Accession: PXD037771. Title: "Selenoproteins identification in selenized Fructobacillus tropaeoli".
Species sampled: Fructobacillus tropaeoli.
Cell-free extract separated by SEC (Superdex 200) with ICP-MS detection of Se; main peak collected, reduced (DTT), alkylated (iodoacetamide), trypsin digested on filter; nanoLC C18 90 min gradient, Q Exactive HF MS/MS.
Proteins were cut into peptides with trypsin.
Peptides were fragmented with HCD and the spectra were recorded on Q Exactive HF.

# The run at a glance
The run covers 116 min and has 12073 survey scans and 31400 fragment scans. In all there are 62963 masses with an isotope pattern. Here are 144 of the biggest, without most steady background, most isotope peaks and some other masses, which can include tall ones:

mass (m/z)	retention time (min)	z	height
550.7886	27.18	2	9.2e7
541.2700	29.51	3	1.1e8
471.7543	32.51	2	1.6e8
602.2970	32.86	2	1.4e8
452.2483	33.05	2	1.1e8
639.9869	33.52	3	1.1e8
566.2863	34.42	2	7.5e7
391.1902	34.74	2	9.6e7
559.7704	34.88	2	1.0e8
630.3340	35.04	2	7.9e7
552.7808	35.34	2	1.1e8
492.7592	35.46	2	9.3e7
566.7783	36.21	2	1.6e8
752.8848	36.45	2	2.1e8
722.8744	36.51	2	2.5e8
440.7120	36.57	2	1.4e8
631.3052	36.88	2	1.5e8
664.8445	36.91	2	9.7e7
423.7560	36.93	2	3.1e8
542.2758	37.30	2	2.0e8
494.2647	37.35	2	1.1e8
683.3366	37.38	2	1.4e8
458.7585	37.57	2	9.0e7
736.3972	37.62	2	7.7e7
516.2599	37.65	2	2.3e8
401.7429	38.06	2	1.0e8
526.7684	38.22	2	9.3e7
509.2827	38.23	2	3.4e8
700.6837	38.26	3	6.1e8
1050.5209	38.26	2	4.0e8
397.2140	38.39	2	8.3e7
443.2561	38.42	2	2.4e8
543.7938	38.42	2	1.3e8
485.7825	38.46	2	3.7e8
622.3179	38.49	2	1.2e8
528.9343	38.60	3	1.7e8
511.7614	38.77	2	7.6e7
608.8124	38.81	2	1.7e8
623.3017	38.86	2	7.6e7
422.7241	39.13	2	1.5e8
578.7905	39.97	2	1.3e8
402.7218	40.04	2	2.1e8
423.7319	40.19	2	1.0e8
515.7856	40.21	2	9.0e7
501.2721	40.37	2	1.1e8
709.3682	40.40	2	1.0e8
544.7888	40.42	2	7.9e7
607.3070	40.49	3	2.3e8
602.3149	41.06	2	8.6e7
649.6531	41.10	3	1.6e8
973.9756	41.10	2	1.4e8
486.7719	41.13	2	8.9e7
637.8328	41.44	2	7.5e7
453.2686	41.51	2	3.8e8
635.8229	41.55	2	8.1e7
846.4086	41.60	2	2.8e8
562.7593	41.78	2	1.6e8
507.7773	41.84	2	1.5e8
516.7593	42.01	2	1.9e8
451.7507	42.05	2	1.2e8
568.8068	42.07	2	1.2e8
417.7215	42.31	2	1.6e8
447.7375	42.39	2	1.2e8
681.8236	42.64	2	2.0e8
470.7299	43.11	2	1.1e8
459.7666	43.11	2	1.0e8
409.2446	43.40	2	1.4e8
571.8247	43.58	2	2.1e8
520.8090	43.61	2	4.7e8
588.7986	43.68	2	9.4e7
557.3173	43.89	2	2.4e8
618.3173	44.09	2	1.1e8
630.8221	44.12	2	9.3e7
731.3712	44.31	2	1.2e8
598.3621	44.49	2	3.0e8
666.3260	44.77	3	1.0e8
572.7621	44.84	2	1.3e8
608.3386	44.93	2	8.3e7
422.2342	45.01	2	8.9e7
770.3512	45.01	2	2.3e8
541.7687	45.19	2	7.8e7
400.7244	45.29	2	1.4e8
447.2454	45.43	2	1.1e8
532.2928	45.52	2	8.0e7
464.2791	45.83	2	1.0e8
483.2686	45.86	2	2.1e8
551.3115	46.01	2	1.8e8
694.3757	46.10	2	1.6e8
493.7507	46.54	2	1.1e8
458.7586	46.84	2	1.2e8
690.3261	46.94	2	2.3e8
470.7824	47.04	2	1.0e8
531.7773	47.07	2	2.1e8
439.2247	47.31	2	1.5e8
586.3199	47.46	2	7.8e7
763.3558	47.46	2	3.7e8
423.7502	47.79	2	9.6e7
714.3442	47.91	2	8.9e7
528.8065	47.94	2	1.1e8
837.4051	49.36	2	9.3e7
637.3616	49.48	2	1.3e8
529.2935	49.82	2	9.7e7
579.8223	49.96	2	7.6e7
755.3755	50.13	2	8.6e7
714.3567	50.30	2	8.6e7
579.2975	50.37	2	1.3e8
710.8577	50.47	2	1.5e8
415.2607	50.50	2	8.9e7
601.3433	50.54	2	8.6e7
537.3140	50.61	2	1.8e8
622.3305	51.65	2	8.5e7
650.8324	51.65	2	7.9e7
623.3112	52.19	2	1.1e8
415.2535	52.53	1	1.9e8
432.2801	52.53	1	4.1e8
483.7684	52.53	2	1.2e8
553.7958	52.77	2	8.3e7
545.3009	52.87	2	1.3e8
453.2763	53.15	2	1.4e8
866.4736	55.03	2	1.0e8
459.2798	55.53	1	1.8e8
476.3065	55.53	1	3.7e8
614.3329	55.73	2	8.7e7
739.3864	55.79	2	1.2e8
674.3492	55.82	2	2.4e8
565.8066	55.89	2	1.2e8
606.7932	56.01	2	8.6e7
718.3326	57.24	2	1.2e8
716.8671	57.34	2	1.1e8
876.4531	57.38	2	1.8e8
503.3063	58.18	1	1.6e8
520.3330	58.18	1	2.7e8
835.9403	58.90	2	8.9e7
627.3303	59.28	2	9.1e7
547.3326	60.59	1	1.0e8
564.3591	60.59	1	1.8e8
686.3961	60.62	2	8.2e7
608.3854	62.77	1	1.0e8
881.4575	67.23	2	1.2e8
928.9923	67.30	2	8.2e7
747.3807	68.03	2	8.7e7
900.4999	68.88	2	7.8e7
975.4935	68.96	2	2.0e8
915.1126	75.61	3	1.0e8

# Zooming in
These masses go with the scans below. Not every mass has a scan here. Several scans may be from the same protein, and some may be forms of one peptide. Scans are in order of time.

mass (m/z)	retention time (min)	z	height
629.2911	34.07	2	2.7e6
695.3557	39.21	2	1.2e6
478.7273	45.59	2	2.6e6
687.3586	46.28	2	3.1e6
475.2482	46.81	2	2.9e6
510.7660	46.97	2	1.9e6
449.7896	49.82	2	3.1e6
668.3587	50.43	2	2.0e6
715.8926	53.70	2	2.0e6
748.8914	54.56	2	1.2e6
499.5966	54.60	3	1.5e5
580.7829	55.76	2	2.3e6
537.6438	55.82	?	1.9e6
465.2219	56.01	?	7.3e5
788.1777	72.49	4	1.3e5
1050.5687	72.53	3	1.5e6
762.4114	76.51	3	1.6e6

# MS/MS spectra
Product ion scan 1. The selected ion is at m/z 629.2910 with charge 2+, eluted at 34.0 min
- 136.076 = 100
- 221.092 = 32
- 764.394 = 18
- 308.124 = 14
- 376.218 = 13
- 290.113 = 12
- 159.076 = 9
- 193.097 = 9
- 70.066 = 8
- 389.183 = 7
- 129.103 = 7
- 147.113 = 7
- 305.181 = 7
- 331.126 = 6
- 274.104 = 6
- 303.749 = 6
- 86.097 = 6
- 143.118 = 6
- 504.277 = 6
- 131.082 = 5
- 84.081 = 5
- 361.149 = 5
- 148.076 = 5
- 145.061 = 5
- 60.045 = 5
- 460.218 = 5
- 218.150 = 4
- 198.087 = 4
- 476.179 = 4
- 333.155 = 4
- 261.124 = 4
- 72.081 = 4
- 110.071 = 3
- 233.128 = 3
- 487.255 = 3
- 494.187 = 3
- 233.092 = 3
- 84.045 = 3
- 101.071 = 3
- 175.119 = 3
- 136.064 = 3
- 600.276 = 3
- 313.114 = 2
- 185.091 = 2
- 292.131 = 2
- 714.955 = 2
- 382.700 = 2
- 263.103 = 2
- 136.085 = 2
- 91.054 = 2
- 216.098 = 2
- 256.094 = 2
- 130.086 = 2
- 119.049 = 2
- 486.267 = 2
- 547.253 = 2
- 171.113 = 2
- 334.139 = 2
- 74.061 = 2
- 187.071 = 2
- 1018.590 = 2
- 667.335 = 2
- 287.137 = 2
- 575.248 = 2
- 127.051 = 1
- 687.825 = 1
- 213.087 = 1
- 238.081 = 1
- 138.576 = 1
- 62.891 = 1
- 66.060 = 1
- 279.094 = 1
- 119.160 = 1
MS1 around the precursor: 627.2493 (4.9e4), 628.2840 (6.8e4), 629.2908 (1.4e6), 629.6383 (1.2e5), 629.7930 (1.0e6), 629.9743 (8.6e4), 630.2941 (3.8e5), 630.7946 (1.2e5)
Plausible peptides:
  YGSADPYQASAK (secure)
Source protein: Cell division protein FtsA (ftsA, A0A3F3GYV8)
Interpreted peaks: 60.045 [S immonium]; 70.066 [P immonium]; 84.045 [Q-NH3 immonium]; 84.081 [K-NH3 immonium]; 101.071 [Q immonium]; 127.051 [GS-H2O internal]; 129.103 [y1-H2O]; 130.086 [y1-NH3]; 131.082 [SA-CO internal]; 136.076 [Y immonium]; 145.061 [GS internal]; 147.113 [y1]; 159.076 [SA internal]; 185.091 [DP-CO internal]; 187.071 [AD internal]; 193.097 [a2]; 198.087 [GSA-H2O internal]; 213.087 [DP internal]; 216.098 [GSA internal]; 218.150 [y2]; 221.092 [b2]; 233.128 [PY-CO internal]; 256.094 [SAD-H2O internal]; 261.124 [PY internal]; 274.104 [SAD internal]; 287.137 [QAS internal]; 290.113 [b3-H2O]; 292.131 [YQ internal]; 305.181 [y3]; 308.124 [b3]; 331.126 [GSAD internal]; 361.149 [b4-H2O]; 376.218 [y4]; 382.700 [y7^2+]; 389.183 [PYQ internal]; 460.218 [PYQA internal]; 476.179 [b5-H2O]; 486.267 [y5-H2O]; 487.255 [y5-NH3]; 494.187 [b5]; 504.277 [y5]; 547.253 [PYQAS internal]; 667.335 [y6]; 764.394 [y7]

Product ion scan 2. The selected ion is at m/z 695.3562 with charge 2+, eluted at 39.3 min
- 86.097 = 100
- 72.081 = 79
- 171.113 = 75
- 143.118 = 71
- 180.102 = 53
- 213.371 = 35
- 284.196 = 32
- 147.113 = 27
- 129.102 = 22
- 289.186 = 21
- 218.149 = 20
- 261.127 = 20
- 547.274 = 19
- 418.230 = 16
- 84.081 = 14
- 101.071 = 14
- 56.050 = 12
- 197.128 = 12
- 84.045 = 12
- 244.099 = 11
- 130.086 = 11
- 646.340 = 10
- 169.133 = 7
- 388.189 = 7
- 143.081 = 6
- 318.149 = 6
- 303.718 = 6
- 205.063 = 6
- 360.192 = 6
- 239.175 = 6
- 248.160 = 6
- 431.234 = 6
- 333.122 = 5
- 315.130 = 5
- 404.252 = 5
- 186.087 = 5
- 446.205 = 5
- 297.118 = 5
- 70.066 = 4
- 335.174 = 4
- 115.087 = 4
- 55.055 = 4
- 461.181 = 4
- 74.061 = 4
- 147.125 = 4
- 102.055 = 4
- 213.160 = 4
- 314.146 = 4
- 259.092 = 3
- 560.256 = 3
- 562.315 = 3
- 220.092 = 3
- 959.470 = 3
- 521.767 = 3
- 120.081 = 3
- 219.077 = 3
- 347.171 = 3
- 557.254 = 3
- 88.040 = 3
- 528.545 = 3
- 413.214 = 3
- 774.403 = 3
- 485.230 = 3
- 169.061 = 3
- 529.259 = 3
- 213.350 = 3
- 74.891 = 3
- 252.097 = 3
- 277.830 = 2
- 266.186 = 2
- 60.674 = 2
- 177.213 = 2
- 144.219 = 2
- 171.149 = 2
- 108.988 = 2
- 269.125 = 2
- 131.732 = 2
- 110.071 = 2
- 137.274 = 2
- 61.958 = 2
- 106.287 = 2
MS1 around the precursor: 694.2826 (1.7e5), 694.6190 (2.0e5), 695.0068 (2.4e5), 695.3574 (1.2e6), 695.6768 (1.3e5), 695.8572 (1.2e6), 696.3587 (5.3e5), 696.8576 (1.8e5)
Plausible peptides:
  AVLM[+15.9949]GQQVEEAAK (secure)
Source protein: Cell division protein FtsA (ftsA, A0A3F3GYV8)
Interpreted peaks: 72.081 [V immonium]; 84.045 [E-H2O immonium]; 84.081 [K-NH3 immonium]; 86.097 [L/I immonium]; 101.071 [Q immonium]; 102.055 [E immonium]; 115.087 [AA-CO internal]; 129.102 [y1-H2O]; 130.086 [y1-NH3]; 143.081 [AA internal]; 143.118 [a2]; 147.113 [y1]; 171.113 [b2]; 186.087 [GQ internal]; 205.063 [M[+15.9949]G internal]; 213.160 [VL internal]; 218.149 [y2]; 259.092 [EE internal]; 261.127 [LM[+15.9949] internal]; 266.186 [b3-H2O]; 284.196 [b3]; 289.186 [y3]; 314.146 [GQQ internal]; 318.149 [LM[+15.9949]G internal]; 333.122 [M[+15.9949]GQ internal]; 360.192 [VLM[+15.9949] internal]; 413.214 [GQQV internal]; 418.230 [y4]; 431.234 [b4]; 446.205 [LM[+15.9949]GQ internal]; 461.181 [M[+15.9949]GQQ internal]; 529.259 [y5-H2O]; 547.274 [y5]; 646.340 [y6]; 774.403 [y7]; 959.470 [y9]

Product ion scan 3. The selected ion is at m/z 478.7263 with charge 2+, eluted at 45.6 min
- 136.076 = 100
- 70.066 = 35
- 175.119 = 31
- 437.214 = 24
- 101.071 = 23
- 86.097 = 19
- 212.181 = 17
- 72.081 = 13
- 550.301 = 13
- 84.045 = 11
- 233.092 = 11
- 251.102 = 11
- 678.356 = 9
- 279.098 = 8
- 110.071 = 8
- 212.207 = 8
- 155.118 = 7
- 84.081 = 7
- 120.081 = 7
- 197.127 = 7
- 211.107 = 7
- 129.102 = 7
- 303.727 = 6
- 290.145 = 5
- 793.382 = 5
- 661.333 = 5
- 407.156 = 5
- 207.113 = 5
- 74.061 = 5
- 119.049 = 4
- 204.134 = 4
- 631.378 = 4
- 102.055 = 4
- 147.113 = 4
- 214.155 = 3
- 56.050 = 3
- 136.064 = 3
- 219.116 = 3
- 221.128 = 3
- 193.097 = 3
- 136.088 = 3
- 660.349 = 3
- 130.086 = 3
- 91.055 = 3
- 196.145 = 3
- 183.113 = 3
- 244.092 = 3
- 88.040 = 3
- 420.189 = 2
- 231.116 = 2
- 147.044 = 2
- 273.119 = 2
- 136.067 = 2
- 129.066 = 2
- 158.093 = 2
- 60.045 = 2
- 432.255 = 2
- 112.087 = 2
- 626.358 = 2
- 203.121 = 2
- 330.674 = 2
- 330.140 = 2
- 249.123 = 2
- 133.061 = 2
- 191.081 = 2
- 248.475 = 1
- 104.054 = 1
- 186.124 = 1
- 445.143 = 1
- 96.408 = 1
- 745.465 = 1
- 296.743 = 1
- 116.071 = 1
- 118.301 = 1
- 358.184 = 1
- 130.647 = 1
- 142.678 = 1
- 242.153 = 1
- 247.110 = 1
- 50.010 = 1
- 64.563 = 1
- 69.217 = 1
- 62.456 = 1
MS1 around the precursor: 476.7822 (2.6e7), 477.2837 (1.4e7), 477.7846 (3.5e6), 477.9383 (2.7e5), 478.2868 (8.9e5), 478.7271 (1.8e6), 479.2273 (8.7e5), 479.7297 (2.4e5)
Plausible peptides:
  YDQIFDR (secure)
Source protein: Cell division protein FtsA (ftsA, A0A3F3GYV8)
Interpreted peaks: 84.045 [Q-NH3 immonium]; 86.097 [L/I immonium]; 88.040 [D immonium]; 101.071 [Q immonium]; 112.087 [R-NH3 immonium]; 120.081 [F immonium]; 136.076 [Y immonium]; 158.093 [y1-NH3]; 175.119 [y1]; 244.092 [DQ internal]; 251.102 [a2]; 273.119 [y2-NH3]; 279.098 [b2]; 290.145 [y2]; 330.674 [y5-H2O^2+]; 407.156 [b3]; 420.189 [y3-NH3]; 437.214 [y3]; 550.301 [y4]; 660.349 [y5-H2O]; 661.333 [y5-NH3]; 678.356 [y5]; 793.382 [y6]

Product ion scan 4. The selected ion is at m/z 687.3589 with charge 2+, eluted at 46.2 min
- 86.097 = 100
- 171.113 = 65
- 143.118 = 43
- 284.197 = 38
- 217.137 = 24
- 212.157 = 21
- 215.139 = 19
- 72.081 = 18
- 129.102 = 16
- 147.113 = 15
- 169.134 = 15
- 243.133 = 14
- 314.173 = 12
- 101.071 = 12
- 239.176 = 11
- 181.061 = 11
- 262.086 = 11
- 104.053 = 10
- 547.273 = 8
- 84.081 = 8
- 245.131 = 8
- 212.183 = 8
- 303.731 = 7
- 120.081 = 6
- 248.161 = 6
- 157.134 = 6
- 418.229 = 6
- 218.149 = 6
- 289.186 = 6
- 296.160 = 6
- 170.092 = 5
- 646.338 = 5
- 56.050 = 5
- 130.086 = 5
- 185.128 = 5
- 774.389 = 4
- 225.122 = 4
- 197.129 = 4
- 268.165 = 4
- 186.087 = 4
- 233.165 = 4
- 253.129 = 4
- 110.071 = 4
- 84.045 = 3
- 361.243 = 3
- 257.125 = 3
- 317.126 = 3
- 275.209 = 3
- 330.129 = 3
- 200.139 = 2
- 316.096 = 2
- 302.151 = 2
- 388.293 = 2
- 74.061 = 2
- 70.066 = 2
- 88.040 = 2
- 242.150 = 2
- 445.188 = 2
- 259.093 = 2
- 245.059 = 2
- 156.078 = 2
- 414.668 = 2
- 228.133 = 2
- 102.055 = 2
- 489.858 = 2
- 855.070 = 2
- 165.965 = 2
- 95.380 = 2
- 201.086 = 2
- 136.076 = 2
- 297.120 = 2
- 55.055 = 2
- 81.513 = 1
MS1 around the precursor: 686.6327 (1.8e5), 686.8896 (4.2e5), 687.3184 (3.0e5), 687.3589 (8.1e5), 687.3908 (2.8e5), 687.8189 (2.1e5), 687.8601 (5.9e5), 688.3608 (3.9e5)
Compared with scan 2, the neutral mass is about 15.99 Da lighter. Recurring here: that scan's b3, y1, y2, y3, y4, y5, y6 and y7.
Plausible peptides:
  AVLMGQQVEEAAK (secure)
Source protein: Cell division protein FtsA (ftsA, A0A3F3GYV8)
Interpreted peaks: 72.081 [V immonium]; 84.045 [E-H2O immonium]; 84.081 [K-NH3 immonium]; 86.097 [L/I immonium]; 101.071 [Q immonium]; 102.055 [E immonium]; 104.053 [M immonium]; 129.102 [y1-H2O]; 130.086 [y1-NH3]; 143.118 [a2]; 147.113 [y1]; 171.113 [b2]; 186.087 [GQ internal]; 200.139 [y2-H2O]; 201.086 [EA internal]; 217.137 [LM-CO internal]; 218.149 [y2]; 228.133 [QV internal]; 245.131 [LM internal]; 257.125 [QQ internal]; 259.093 [EE internal]; 284.197 [b3]; 289.186 [y3]; 302.151 [LMG internal]; 317.126 [MGQ internal]; 330.129 [EEA internal]; 418.229 [y4]; 445.188 [MGQQ internal]; 547.273 [y5]; 646.338 [y6]; 774.389 [y7]

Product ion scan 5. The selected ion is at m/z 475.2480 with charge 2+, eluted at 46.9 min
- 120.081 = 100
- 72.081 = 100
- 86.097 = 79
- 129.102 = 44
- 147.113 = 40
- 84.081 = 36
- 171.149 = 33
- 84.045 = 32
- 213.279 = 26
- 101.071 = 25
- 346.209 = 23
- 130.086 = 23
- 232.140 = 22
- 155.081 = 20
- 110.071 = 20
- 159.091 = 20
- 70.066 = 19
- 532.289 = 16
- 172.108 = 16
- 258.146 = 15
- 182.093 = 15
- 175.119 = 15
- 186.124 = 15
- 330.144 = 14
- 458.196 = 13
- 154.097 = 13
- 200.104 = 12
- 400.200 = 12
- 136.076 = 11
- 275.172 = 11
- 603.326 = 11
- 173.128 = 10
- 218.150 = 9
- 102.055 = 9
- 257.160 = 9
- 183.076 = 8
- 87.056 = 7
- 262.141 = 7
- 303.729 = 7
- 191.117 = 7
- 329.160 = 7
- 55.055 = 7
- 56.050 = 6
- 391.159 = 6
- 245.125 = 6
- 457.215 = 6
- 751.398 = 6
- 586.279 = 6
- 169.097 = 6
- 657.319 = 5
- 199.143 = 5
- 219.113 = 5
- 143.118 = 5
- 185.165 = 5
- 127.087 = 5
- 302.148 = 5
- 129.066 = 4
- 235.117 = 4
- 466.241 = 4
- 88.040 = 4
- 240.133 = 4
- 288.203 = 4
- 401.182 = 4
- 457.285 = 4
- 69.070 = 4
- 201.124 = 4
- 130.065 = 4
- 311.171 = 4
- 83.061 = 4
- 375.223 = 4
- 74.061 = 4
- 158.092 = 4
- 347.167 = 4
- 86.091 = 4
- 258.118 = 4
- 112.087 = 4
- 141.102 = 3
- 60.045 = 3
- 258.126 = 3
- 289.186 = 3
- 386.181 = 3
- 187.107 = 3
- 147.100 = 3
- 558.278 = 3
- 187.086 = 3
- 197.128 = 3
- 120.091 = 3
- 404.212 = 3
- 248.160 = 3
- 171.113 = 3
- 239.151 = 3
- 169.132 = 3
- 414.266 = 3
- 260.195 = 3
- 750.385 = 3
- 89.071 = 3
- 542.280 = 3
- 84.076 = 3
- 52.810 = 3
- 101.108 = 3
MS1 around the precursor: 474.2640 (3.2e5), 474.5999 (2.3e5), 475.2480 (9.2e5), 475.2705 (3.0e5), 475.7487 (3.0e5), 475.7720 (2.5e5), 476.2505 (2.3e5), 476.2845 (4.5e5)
Plausible peptides:
  QAFAWAQK (probable)
Source protein: Chloride transporter, ClC family (FTRO_0100070, A0A3F3H2T7)
Interpreted peaks: 84.045 [Q-NH3 immonium]; 84.081 [K-NH3 immonium]; 101.071 [a1]; 101.108 [K immonium]; 120.081 [F immonium]; 129.102 [y1-H2O]; 130.086 [y1-NH3]; 147.113 [y1]; 159.091 [W immonium]; 172.108 [a2]; 182.093 [b2-H2O]; 183.076 [b2-NH3]; 200.104 [b2]; 257.160 [y2-H2O]; 258.146 [y2-NH3]; 275.172 [y2]; 329.160 [b3-H2O]; 330.144 [b3-NH3]; 346.209 [y3]; 347.167 [b3]; 386.181 [WAQ internal]; 400.200 [b4-H2O]; 401.182 [b4-NH3]; 466.241 [precursor-H2O^2+]; 532.289 [y4]; 586.279 [b5-H2O]; 603.326 [y5]; 657.319 [b6-H2O]

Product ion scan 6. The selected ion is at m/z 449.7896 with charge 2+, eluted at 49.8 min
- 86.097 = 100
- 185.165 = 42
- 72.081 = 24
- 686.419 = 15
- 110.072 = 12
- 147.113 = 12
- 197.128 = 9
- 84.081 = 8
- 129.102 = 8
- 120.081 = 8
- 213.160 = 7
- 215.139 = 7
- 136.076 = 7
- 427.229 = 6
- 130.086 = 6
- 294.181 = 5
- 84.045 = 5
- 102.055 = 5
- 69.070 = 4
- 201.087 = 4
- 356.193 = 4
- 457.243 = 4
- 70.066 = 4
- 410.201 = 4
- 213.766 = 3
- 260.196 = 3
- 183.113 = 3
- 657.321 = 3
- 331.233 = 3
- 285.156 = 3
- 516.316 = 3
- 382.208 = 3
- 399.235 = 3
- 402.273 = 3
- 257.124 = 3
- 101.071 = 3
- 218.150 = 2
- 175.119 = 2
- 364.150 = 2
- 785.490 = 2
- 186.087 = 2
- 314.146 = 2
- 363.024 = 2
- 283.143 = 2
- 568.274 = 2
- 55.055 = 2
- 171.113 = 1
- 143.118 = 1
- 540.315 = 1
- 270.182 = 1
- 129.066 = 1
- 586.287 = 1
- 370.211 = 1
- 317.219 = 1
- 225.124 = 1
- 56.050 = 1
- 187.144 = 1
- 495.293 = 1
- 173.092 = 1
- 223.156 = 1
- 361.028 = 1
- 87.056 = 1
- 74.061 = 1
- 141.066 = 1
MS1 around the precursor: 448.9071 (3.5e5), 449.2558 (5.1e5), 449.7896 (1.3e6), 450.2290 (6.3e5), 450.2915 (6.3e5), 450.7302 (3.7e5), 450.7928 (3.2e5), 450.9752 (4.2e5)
Plausible peptides:
  IVGINAALK (secure)
Source protein: Chloride transporter, ClC family (FTRO_0100070, A0A3F3H2T7)
Interpreted peaks: 72.081 [V immonium]; 84.081 [K-NH3 immonium]; 86.097 [L/I immonium]; 87.056 [N immonium]; 129.102 [y1-H2O]; 130.086 [y1-NH3]; 143.118 [GI-CO internal]; 147.113 [y1]; 171.113 [GI internal]; 185.165 [a2]; 186.087 [NA internal]; 213.160 [b2]; 257.124 [NAA internal]; 260.196 [y2]; 270.182 [b3]; 285.156 [GIN internal]; 331.233 [y3]; 356.193 [GINA internal]; 370.211 [INAA internal]; 402.273 [y4]; 516.316 [y5]; 686.419 [y7]; 785.490 [y8]

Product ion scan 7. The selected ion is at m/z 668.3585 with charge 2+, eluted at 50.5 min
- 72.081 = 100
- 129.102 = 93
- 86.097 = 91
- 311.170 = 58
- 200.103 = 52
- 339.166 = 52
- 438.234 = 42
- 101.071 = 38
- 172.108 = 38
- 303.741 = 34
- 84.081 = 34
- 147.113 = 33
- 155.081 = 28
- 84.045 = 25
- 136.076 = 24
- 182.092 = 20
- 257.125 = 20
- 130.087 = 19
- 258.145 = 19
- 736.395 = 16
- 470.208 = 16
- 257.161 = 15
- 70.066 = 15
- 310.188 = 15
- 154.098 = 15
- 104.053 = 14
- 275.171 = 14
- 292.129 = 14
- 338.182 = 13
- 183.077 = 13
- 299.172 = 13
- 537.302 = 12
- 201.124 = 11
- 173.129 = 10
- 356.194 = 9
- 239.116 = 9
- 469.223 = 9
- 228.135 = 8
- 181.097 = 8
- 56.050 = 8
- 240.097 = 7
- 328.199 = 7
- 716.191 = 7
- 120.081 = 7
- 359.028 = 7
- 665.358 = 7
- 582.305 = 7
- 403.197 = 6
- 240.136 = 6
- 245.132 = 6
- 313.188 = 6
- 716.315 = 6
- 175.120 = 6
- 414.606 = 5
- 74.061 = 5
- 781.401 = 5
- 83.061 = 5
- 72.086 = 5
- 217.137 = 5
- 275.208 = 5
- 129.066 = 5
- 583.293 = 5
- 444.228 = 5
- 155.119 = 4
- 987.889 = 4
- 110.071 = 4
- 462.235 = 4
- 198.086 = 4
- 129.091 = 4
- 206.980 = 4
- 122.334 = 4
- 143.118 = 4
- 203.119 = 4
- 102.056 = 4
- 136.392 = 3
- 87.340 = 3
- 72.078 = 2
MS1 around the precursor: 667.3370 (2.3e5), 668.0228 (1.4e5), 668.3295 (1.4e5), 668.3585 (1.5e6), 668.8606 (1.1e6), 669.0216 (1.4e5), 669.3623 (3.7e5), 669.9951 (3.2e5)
Plausible peptides:
  QAGVMLAQVYQK (secure)
Source protein: Chloride transporter, ClC family (FTRO_0100070, A0A3F3H2T7)
Interpreted peaks: 72.081 [V immonium]; 84.045 [Q-NH3 immonium]; 84.081 [K-NH3 immonium]; 86.097 [L/I immonium]; 101.071 [a1]; 104.053 [M immonium]; 129.066 [AG internal]; 129.102 [y1-H2O]; 130.087 [y1-NH3]; 136.076 [Y immonium]; 147.113 [y1]; 172.108 [a2]; 182.092 [b2-H2O]; 183.077 [b2-NH3]; 200.103 [b2]; 217.137 [ML-CO internal]; 228.135 [QV internal]; 239.116 [b3-H2O]; 240.097 [b3-NH3]; 245.132 [ML internal]; 257.125 [b3]; 257.161 [y2-H2O]; 258.145 [y2-NH3]; 275.171 [y2]; 292.129 [YQ internal]; 299.172 [AQV internal]; 313.188 [LAQ internal]; 328.199 [a4]; 338.182 [b4-H2O]; 339.166 [b4-NH3]; 356.194 [b4]; 438.234 [y3]; 444.228 [MLAQ internal]; 462.235 [AQVY internal]; 469.223 [b5-H2O]; 470.208 [b5-NH3]; 537.302 [y4]; 582.305 [b6-H2O]; 583.293 [b6-NH3]; 665.358 [y5]; 736.395 [y6]; 781.401 [b8-H2O]

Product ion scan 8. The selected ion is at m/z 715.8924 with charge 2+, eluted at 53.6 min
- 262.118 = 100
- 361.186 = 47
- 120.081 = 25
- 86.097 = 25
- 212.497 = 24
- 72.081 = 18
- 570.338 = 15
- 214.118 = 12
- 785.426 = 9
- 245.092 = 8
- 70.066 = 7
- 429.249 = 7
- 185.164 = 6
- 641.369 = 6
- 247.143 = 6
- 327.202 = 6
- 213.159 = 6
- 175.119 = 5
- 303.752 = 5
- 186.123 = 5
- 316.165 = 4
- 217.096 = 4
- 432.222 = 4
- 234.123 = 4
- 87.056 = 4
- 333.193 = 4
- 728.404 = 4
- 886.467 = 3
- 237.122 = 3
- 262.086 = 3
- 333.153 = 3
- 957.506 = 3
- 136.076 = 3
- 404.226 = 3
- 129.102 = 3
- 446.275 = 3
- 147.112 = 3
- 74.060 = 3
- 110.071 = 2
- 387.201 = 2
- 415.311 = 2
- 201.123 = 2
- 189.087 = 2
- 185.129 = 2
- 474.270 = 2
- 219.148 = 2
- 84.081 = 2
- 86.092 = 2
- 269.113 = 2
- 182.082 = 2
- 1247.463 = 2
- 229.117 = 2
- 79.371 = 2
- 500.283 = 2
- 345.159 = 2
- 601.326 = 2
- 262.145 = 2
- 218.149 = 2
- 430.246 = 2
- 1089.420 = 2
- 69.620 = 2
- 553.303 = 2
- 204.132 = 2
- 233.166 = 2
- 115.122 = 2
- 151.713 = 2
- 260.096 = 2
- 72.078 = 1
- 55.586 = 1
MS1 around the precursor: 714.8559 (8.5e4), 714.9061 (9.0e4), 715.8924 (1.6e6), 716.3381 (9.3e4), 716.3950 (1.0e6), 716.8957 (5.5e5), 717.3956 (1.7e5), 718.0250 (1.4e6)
Plausible peptides:
  FNVIATGSAPGAGLR (secure)
Source protein: Cell division protein FtsA (ftsA, A0A3F3GYV8)
Interpreted peaks: 70.066 [P immonium]; 72.081 [V immonium]; 74.060 [T immonium]; 86.097 [L/I immonium]; 87.056 [N immonium]; 120.081 [F immonium]; 175.119 [y1]; 185.129 [IA internal]; 185.164 [VI-CO internal]; 186.123 [NV-CO internal]; 213.159 [VI internal]; 214.118 [NV internal]; 234.123 [a2]; 245.092 [b2-NH3]; 262.118 [b2]; 327.202 [NVI internal]; 333.193 [a3]; 361.186 [b3]; 446.275 [a4]; 474.270 [b4]; 553.303 [y6-NH3]; 570.338 [y6]; 641.369 [y7]; 728.404 [y8]; 785.426 [y9]; 886.467 [y10]; 957.506 [y11]

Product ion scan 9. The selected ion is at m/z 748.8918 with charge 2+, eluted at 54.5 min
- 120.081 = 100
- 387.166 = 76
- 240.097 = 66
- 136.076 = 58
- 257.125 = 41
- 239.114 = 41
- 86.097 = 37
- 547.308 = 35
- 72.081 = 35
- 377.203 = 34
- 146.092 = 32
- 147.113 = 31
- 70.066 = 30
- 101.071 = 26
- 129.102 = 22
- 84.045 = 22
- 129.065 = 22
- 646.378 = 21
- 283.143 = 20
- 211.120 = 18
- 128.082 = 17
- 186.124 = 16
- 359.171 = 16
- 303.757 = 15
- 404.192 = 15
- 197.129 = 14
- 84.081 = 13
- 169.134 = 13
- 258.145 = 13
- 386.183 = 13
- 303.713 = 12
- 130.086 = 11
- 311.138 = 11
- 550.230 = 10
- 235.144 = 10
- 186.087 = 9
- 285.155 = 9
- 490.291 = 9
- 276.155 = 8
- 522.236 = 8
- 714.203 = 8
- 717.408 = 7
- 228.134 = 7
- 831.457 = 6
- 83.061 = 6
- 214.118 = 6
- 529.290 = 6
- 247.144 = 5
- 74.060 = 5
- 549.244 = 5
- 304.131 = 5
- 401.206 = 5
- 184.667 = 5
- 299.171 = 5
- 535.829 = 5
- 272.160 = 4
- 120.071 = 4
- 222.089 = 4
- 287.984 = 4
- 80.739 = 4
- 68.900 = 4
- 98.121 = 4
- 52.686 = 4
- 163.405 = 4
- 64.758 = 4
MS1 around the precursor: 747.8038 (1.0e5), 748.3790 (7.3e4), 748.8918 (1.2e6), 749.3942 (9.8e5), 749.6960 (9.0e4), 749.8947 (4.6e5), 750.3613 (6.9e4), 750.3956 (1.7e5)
Plausible peptides:
  QQFYVNAVGLTEK (secure)
Source protein: Cell division protein FtsA (ftsA, A0A3F3GYV8)
Interpreted peaks: 72.081 [V immonium]; 74.060 [T immonium]; 84.045 [E-H2O immonium]; 84.081 [K-NH3 immonium]; 86.097 [L/I immonium]; 101.071 [a1]; 120.081 [F immonium]; 129.102 [y1-H2O]; 130.086 [y1-NH3]; 136.076 [Y immonium]; 147.113 [y1]; 186.087 [NA internal]; 186.124 [VN-CO internal]; 214.118 [VN internal]; 228.134 [AVG internal]; 239.114 [b2-H2O]; 240.097 [b2-NH3]; 257.125 [b2]; 258.145 [y2-H2O]; 272.160 [GLT internal]; 276.155 [y2]; 283.143 [FY-CO internal]; 285.155 [VNA internal]; 311.138 [FY internal]; 377.203 [y3]; 386.183 [b3-H2O]; 387.166 [b3-NH3]; 404.192 [b3]; 490.291 [y4]; 547.308 [y5]; 549.244 [b4-H2O]; 550.230 [b4-NH3]; 646.378 [y6]; 717.408 [y7]; 831.457 [y8]

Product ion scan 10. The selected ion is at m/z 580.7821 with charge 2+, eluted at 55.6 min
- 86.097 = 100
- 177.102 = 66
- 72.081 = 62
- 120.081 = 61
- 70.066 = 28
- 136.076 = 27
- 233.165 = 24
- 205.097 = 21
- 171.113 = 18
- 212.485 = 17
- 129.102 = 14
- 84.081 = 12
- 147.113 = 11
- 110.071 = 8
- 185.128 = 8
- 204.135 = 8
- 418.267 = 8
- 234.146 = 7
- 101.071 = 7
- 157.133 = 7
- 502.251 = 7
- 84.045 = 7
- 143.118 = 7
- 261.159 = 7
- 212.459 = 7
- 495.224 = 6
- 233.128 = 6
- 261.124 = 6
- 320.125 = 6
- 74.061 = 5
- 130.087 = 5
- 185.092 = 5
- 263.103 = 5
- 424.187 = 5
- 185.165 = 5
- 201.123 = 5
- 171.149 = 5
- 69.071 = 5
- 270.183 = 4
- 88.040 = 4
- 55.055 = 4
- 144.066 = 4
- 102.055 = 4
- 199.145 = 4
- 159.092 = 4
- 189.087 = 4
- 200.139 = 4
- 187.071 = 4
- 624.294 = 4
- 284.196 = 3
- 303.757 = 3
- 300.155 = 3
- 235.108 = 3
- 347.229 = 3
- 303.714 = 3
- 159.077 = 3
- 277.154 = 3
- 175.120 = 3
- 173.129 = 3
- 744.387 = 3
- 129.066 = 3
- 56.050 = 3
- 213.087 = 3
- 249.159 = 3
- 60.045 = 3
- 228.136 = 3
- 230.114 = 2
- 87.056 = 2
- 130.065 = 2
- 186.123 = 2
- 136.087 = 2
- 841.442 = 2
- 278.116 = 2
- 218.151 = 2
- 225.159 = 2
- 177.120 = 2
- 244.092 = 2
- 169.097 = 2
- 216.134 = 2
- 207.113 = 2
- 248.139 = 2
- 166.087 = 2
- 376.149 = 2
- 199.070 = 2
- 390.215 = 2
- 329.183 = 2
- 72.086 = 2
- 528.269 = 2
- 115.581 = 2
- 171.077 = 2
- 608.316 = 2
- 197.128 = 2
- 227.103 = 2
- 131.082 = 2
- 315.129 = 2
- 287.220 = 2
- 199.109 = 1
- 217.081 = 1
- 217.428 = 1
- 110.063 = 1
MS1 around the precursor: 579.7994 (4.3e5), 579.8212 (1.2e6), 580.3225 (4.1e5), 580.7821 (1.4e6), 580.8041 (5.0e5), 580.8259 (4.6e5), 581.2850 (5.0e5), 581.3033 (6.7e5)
Plausible peptides:
  GFDPYYALSK (probable)
Source protein: Chloride transporter, ClC family (FTRO_0100070, A0A3F3H2T7)
Interpreted peaks: 60.045 [S immonium]; 70.066 [P immonium]; 84.081 [K-NH3 immonium]; 86.097 [L/I immonium]; 88.040 [D immonium]; 120.081 [F immonium]; 129.102 [y1-H2O]; 130.087 [y1-NH3]; 136.076 [Y immonium]; 147.113 [y1]; 157.133 [AL-CO internal]; 173.129 [LS-CO internal]; 177.102 [a2]; 185.092 [DP-CO internal]; 185.128 [AL internal]; 201.123 [LS internal]; 205.097 [b2]; 207.113 [YA-CO internal]; 213.087 [DP internal]; 216.134 [y2-H2O]; 233.128 [PY-CO internal]; 234.146 [y2]; 235.108 [YA internal]; 261.124 [PY internal]; 263.103 [FD internal]; 320.125 [b3]; 347.229 [y3]; 376.149 [DPY internal]; 418.267 [y4]; 424.187 [PYY internal]; 495.224 [PYYA internal]; 744.387 [y6]; 841.442 [y7]

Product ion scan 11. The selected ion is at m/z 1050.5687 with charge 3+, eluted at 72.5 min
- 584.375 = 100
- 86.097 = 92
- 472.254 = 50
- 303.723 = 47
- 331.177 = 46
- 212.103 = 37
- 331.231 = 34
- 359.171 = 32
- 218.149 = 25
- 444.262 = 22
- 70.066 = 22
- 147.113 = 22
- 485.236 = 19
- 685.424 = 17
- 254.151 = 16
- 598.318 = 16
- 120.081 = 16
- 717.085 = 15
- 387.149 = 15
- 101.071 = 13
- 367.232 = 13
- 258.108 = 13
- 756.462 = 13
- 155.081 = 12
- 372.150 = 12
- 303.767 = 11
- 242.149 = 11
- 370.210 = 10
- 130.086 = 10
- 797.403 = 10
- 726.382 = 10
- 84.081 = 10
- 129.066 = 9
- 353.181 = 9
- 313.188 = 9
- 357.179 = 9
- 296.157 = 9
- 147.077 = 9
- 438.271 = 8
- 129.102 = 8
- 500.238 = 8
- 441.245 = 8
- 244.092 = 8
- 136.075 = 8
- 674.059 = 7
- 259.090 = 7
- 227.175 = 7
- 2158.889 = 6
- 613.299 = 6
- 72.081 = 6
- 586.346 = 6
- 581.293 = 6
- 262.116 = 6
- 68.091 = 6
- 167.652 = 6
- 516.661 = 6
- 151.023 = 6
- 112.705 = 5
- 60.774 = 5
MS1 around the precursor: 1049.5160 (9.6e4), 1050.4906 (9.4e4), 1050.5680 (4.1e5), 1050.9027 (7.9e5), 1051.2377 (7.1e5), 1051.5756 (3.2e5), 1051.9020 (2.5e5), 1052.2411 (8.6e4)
Plausible peptides:
  LDQQLQAIGAEELPGGFLITGGNAATPGVLAK (probable)
Source protein: Cell division protein FtsA (ftsA, A0A3F3GYV8)
Interpreted peaks: 70.066 [P immonium]; 72.081 [V immonium]; 84.081 [K-NH3 immonium]; 86.097 [L/I immonium]; 101.071 [Q immonium]; 120.081 [F immonium]; 129.066 [GA internal]; 129.102 [y1-H2O]; 130.086 [y1-NH3]; 147.113 [y1]; 155.081 [PG internal]; 212.103 [PGG internal]; 218.149 [y2]; 227.175 [LI internal]; 242.149 [QL internal]; 244.092 [DQ internal]; 254.151 [PGV internal]; 258.108 [GAE internal]; 259.090 [EE internal]; 262.116 [GGF internal]; 313.188 [LQA internal]; 331.231 [y3]; 357.179 [b3]; 359.171 [PGGF internal]; 367.232 [PGVL internal]; 370.210 [QQL internal]; 372.150 [DQQ internal]; 387.149 [GAEE internal]; 438.271 [PGVLA internal]; 441.245 [QLQA internal]; 472.254 [PGGFL internal]; 485.236 [b4]; 581.293 [b5-NH3]; 584.375 [y6]; 598.318 [b5]; 685.424 [y7]; 726.382 [b6]; 756.462 [y8]

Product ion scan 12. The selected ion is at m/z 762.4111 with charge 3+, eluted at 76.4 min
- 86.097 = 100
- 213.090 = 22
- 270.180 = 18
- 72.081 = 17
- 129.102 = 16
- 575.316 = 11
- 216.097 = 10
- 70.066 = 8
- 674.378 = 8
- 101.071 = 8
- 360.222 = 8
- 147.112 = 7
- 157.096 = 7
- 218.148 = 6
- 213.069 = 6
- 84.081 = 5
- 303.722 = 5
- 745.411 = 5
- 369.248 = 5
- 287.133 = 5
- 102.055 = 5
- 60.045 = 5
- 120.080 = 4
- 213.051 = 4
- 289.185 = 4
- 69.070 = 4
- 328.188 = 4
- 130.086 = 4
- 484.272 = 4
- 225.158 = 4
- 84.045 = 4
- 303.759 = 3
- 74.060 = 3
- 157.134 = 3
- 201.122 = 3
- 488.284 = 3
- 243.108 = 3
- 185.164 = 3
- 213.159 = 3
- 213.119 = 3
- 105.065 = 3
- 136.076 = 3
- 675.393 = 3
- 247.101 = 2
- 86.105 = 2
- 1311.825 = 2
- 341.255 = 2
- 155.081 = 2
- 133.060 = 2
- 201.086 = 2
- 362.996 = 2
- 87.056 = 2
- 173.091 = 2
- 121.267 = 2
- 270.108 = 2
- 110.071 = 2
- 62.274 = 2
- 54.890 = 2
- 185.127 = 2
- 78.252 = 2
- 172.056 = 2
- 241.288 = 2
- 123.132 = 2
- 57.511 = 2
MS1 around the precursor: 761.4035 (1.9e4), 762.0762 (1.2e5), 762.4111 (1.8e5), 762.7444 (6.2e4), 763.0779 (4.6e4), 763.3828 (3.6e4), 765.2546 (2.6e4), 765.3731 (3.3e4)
Plausible peptides:
  GVIVDINQTAEAISQAVSQAAAK isolated at M+1 (secure)
Source protein: Cell division protein FtsA (ftsA, A0A3F3GYV8)
Interpreted peaks: 60.045 [S immonium]; 72.081 [V immonium]; 74.060 [y1^2+]; 84.045 [E-H2O immonium]; 84.081 [K-NH3 immonium]; 86.097 [L/I immonium]; 87.056 [N immonium]; 101.071 [Q immonium]; 102.055 [E immonium]; 129.102 [a2]; 130.086 [y1-NH3]; 147.112 [y1]; 155.081 [TA-H2O internal]; 157.096 [b2]; 157.134 [AI-CO internal]; 173.091 [TA internal]; 185.127 [AI internal]; 185.164 [VI-CO internal]; 201.086 [AE internal]; 201.122 [y2-NH3]; 213.159 [VI internal]; 216.097 [SQ internal]; 218.148 [y2]; 243.108 [NQ internal]; 270.180 [b3]; 287.133 [SQA internal]; 289.185 [y3]; 328.188 [IVD internal]; 341.255 [a4]; 360.222 [y4]; 369.248 [b4]; 484.272 [b5]; 488.284 [y5]; 575.316 [y6]; 674.378 [y7]; 745.411 [y8]

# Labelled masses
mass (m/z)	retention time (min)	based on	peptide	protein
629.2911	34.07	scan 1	YGSADPYQASAK	ftsA
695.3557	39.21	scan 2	AVLM[+15.9949]GQQVEEAAK	ftsA
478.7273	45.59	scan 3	YDQIFDR	ftsA
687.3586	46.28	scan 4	AVLMGQQVEEAAK	ftsA
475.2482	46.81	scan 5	QAFAWAQK	Chloride transporter, ClC family (A0A3F3H2T7)
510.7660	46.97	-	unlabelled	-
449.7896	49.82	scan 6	IVGINAALK	Chloride transporter, ClC family (A0A3F3H2T7)
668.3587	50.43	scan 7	QAGVMLAQVYQK	Chloride transporter, ClC family (A0A3F3H2T7)
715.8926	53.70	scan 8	FNVIATGSAPGAGLR	ftsA
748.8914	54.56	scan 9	QQFYVNAVGLTEK	ftsA
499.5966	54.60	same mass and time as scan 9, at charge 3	QQFYVNAVGLTEK	ftsA
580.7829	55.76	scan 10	GFDPYYALSK	Chloride transporter, ClC family (A0A3F3H2T7)
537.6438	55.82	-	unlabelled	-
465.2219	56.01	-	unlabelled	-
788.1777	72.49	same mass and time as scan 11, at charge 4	LDQQLQAIGAEELPGGFLITGGNAATPGVLAK	ftsA
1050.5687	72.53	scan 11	LDQQLQAIGAEELPGGFLITGGNAATPGVLAK	ftsA
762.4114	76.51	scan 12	GVIVDINQTAEAISQAVSQAAAK isolated at M+1	ftsA

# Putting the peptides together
- Scans 1, 2, 3, 4, 8, 9, 11 and 12: 7 peptides of Cell division protein FtsA (ftsA, A0A3F3GYV8). These scans cover residues 29-43, 45-67, 259-283, 299-337 and 383-395 of its 450 residues.
- Scans 5, 6, 7 and 10: 4 peptides of Chloride transporter, ClC family (FTRO_0100070, A0A3F3H2T7). These scans cover residues 97-105, 139-150, 223-232 and 260-267 of its 439 residues.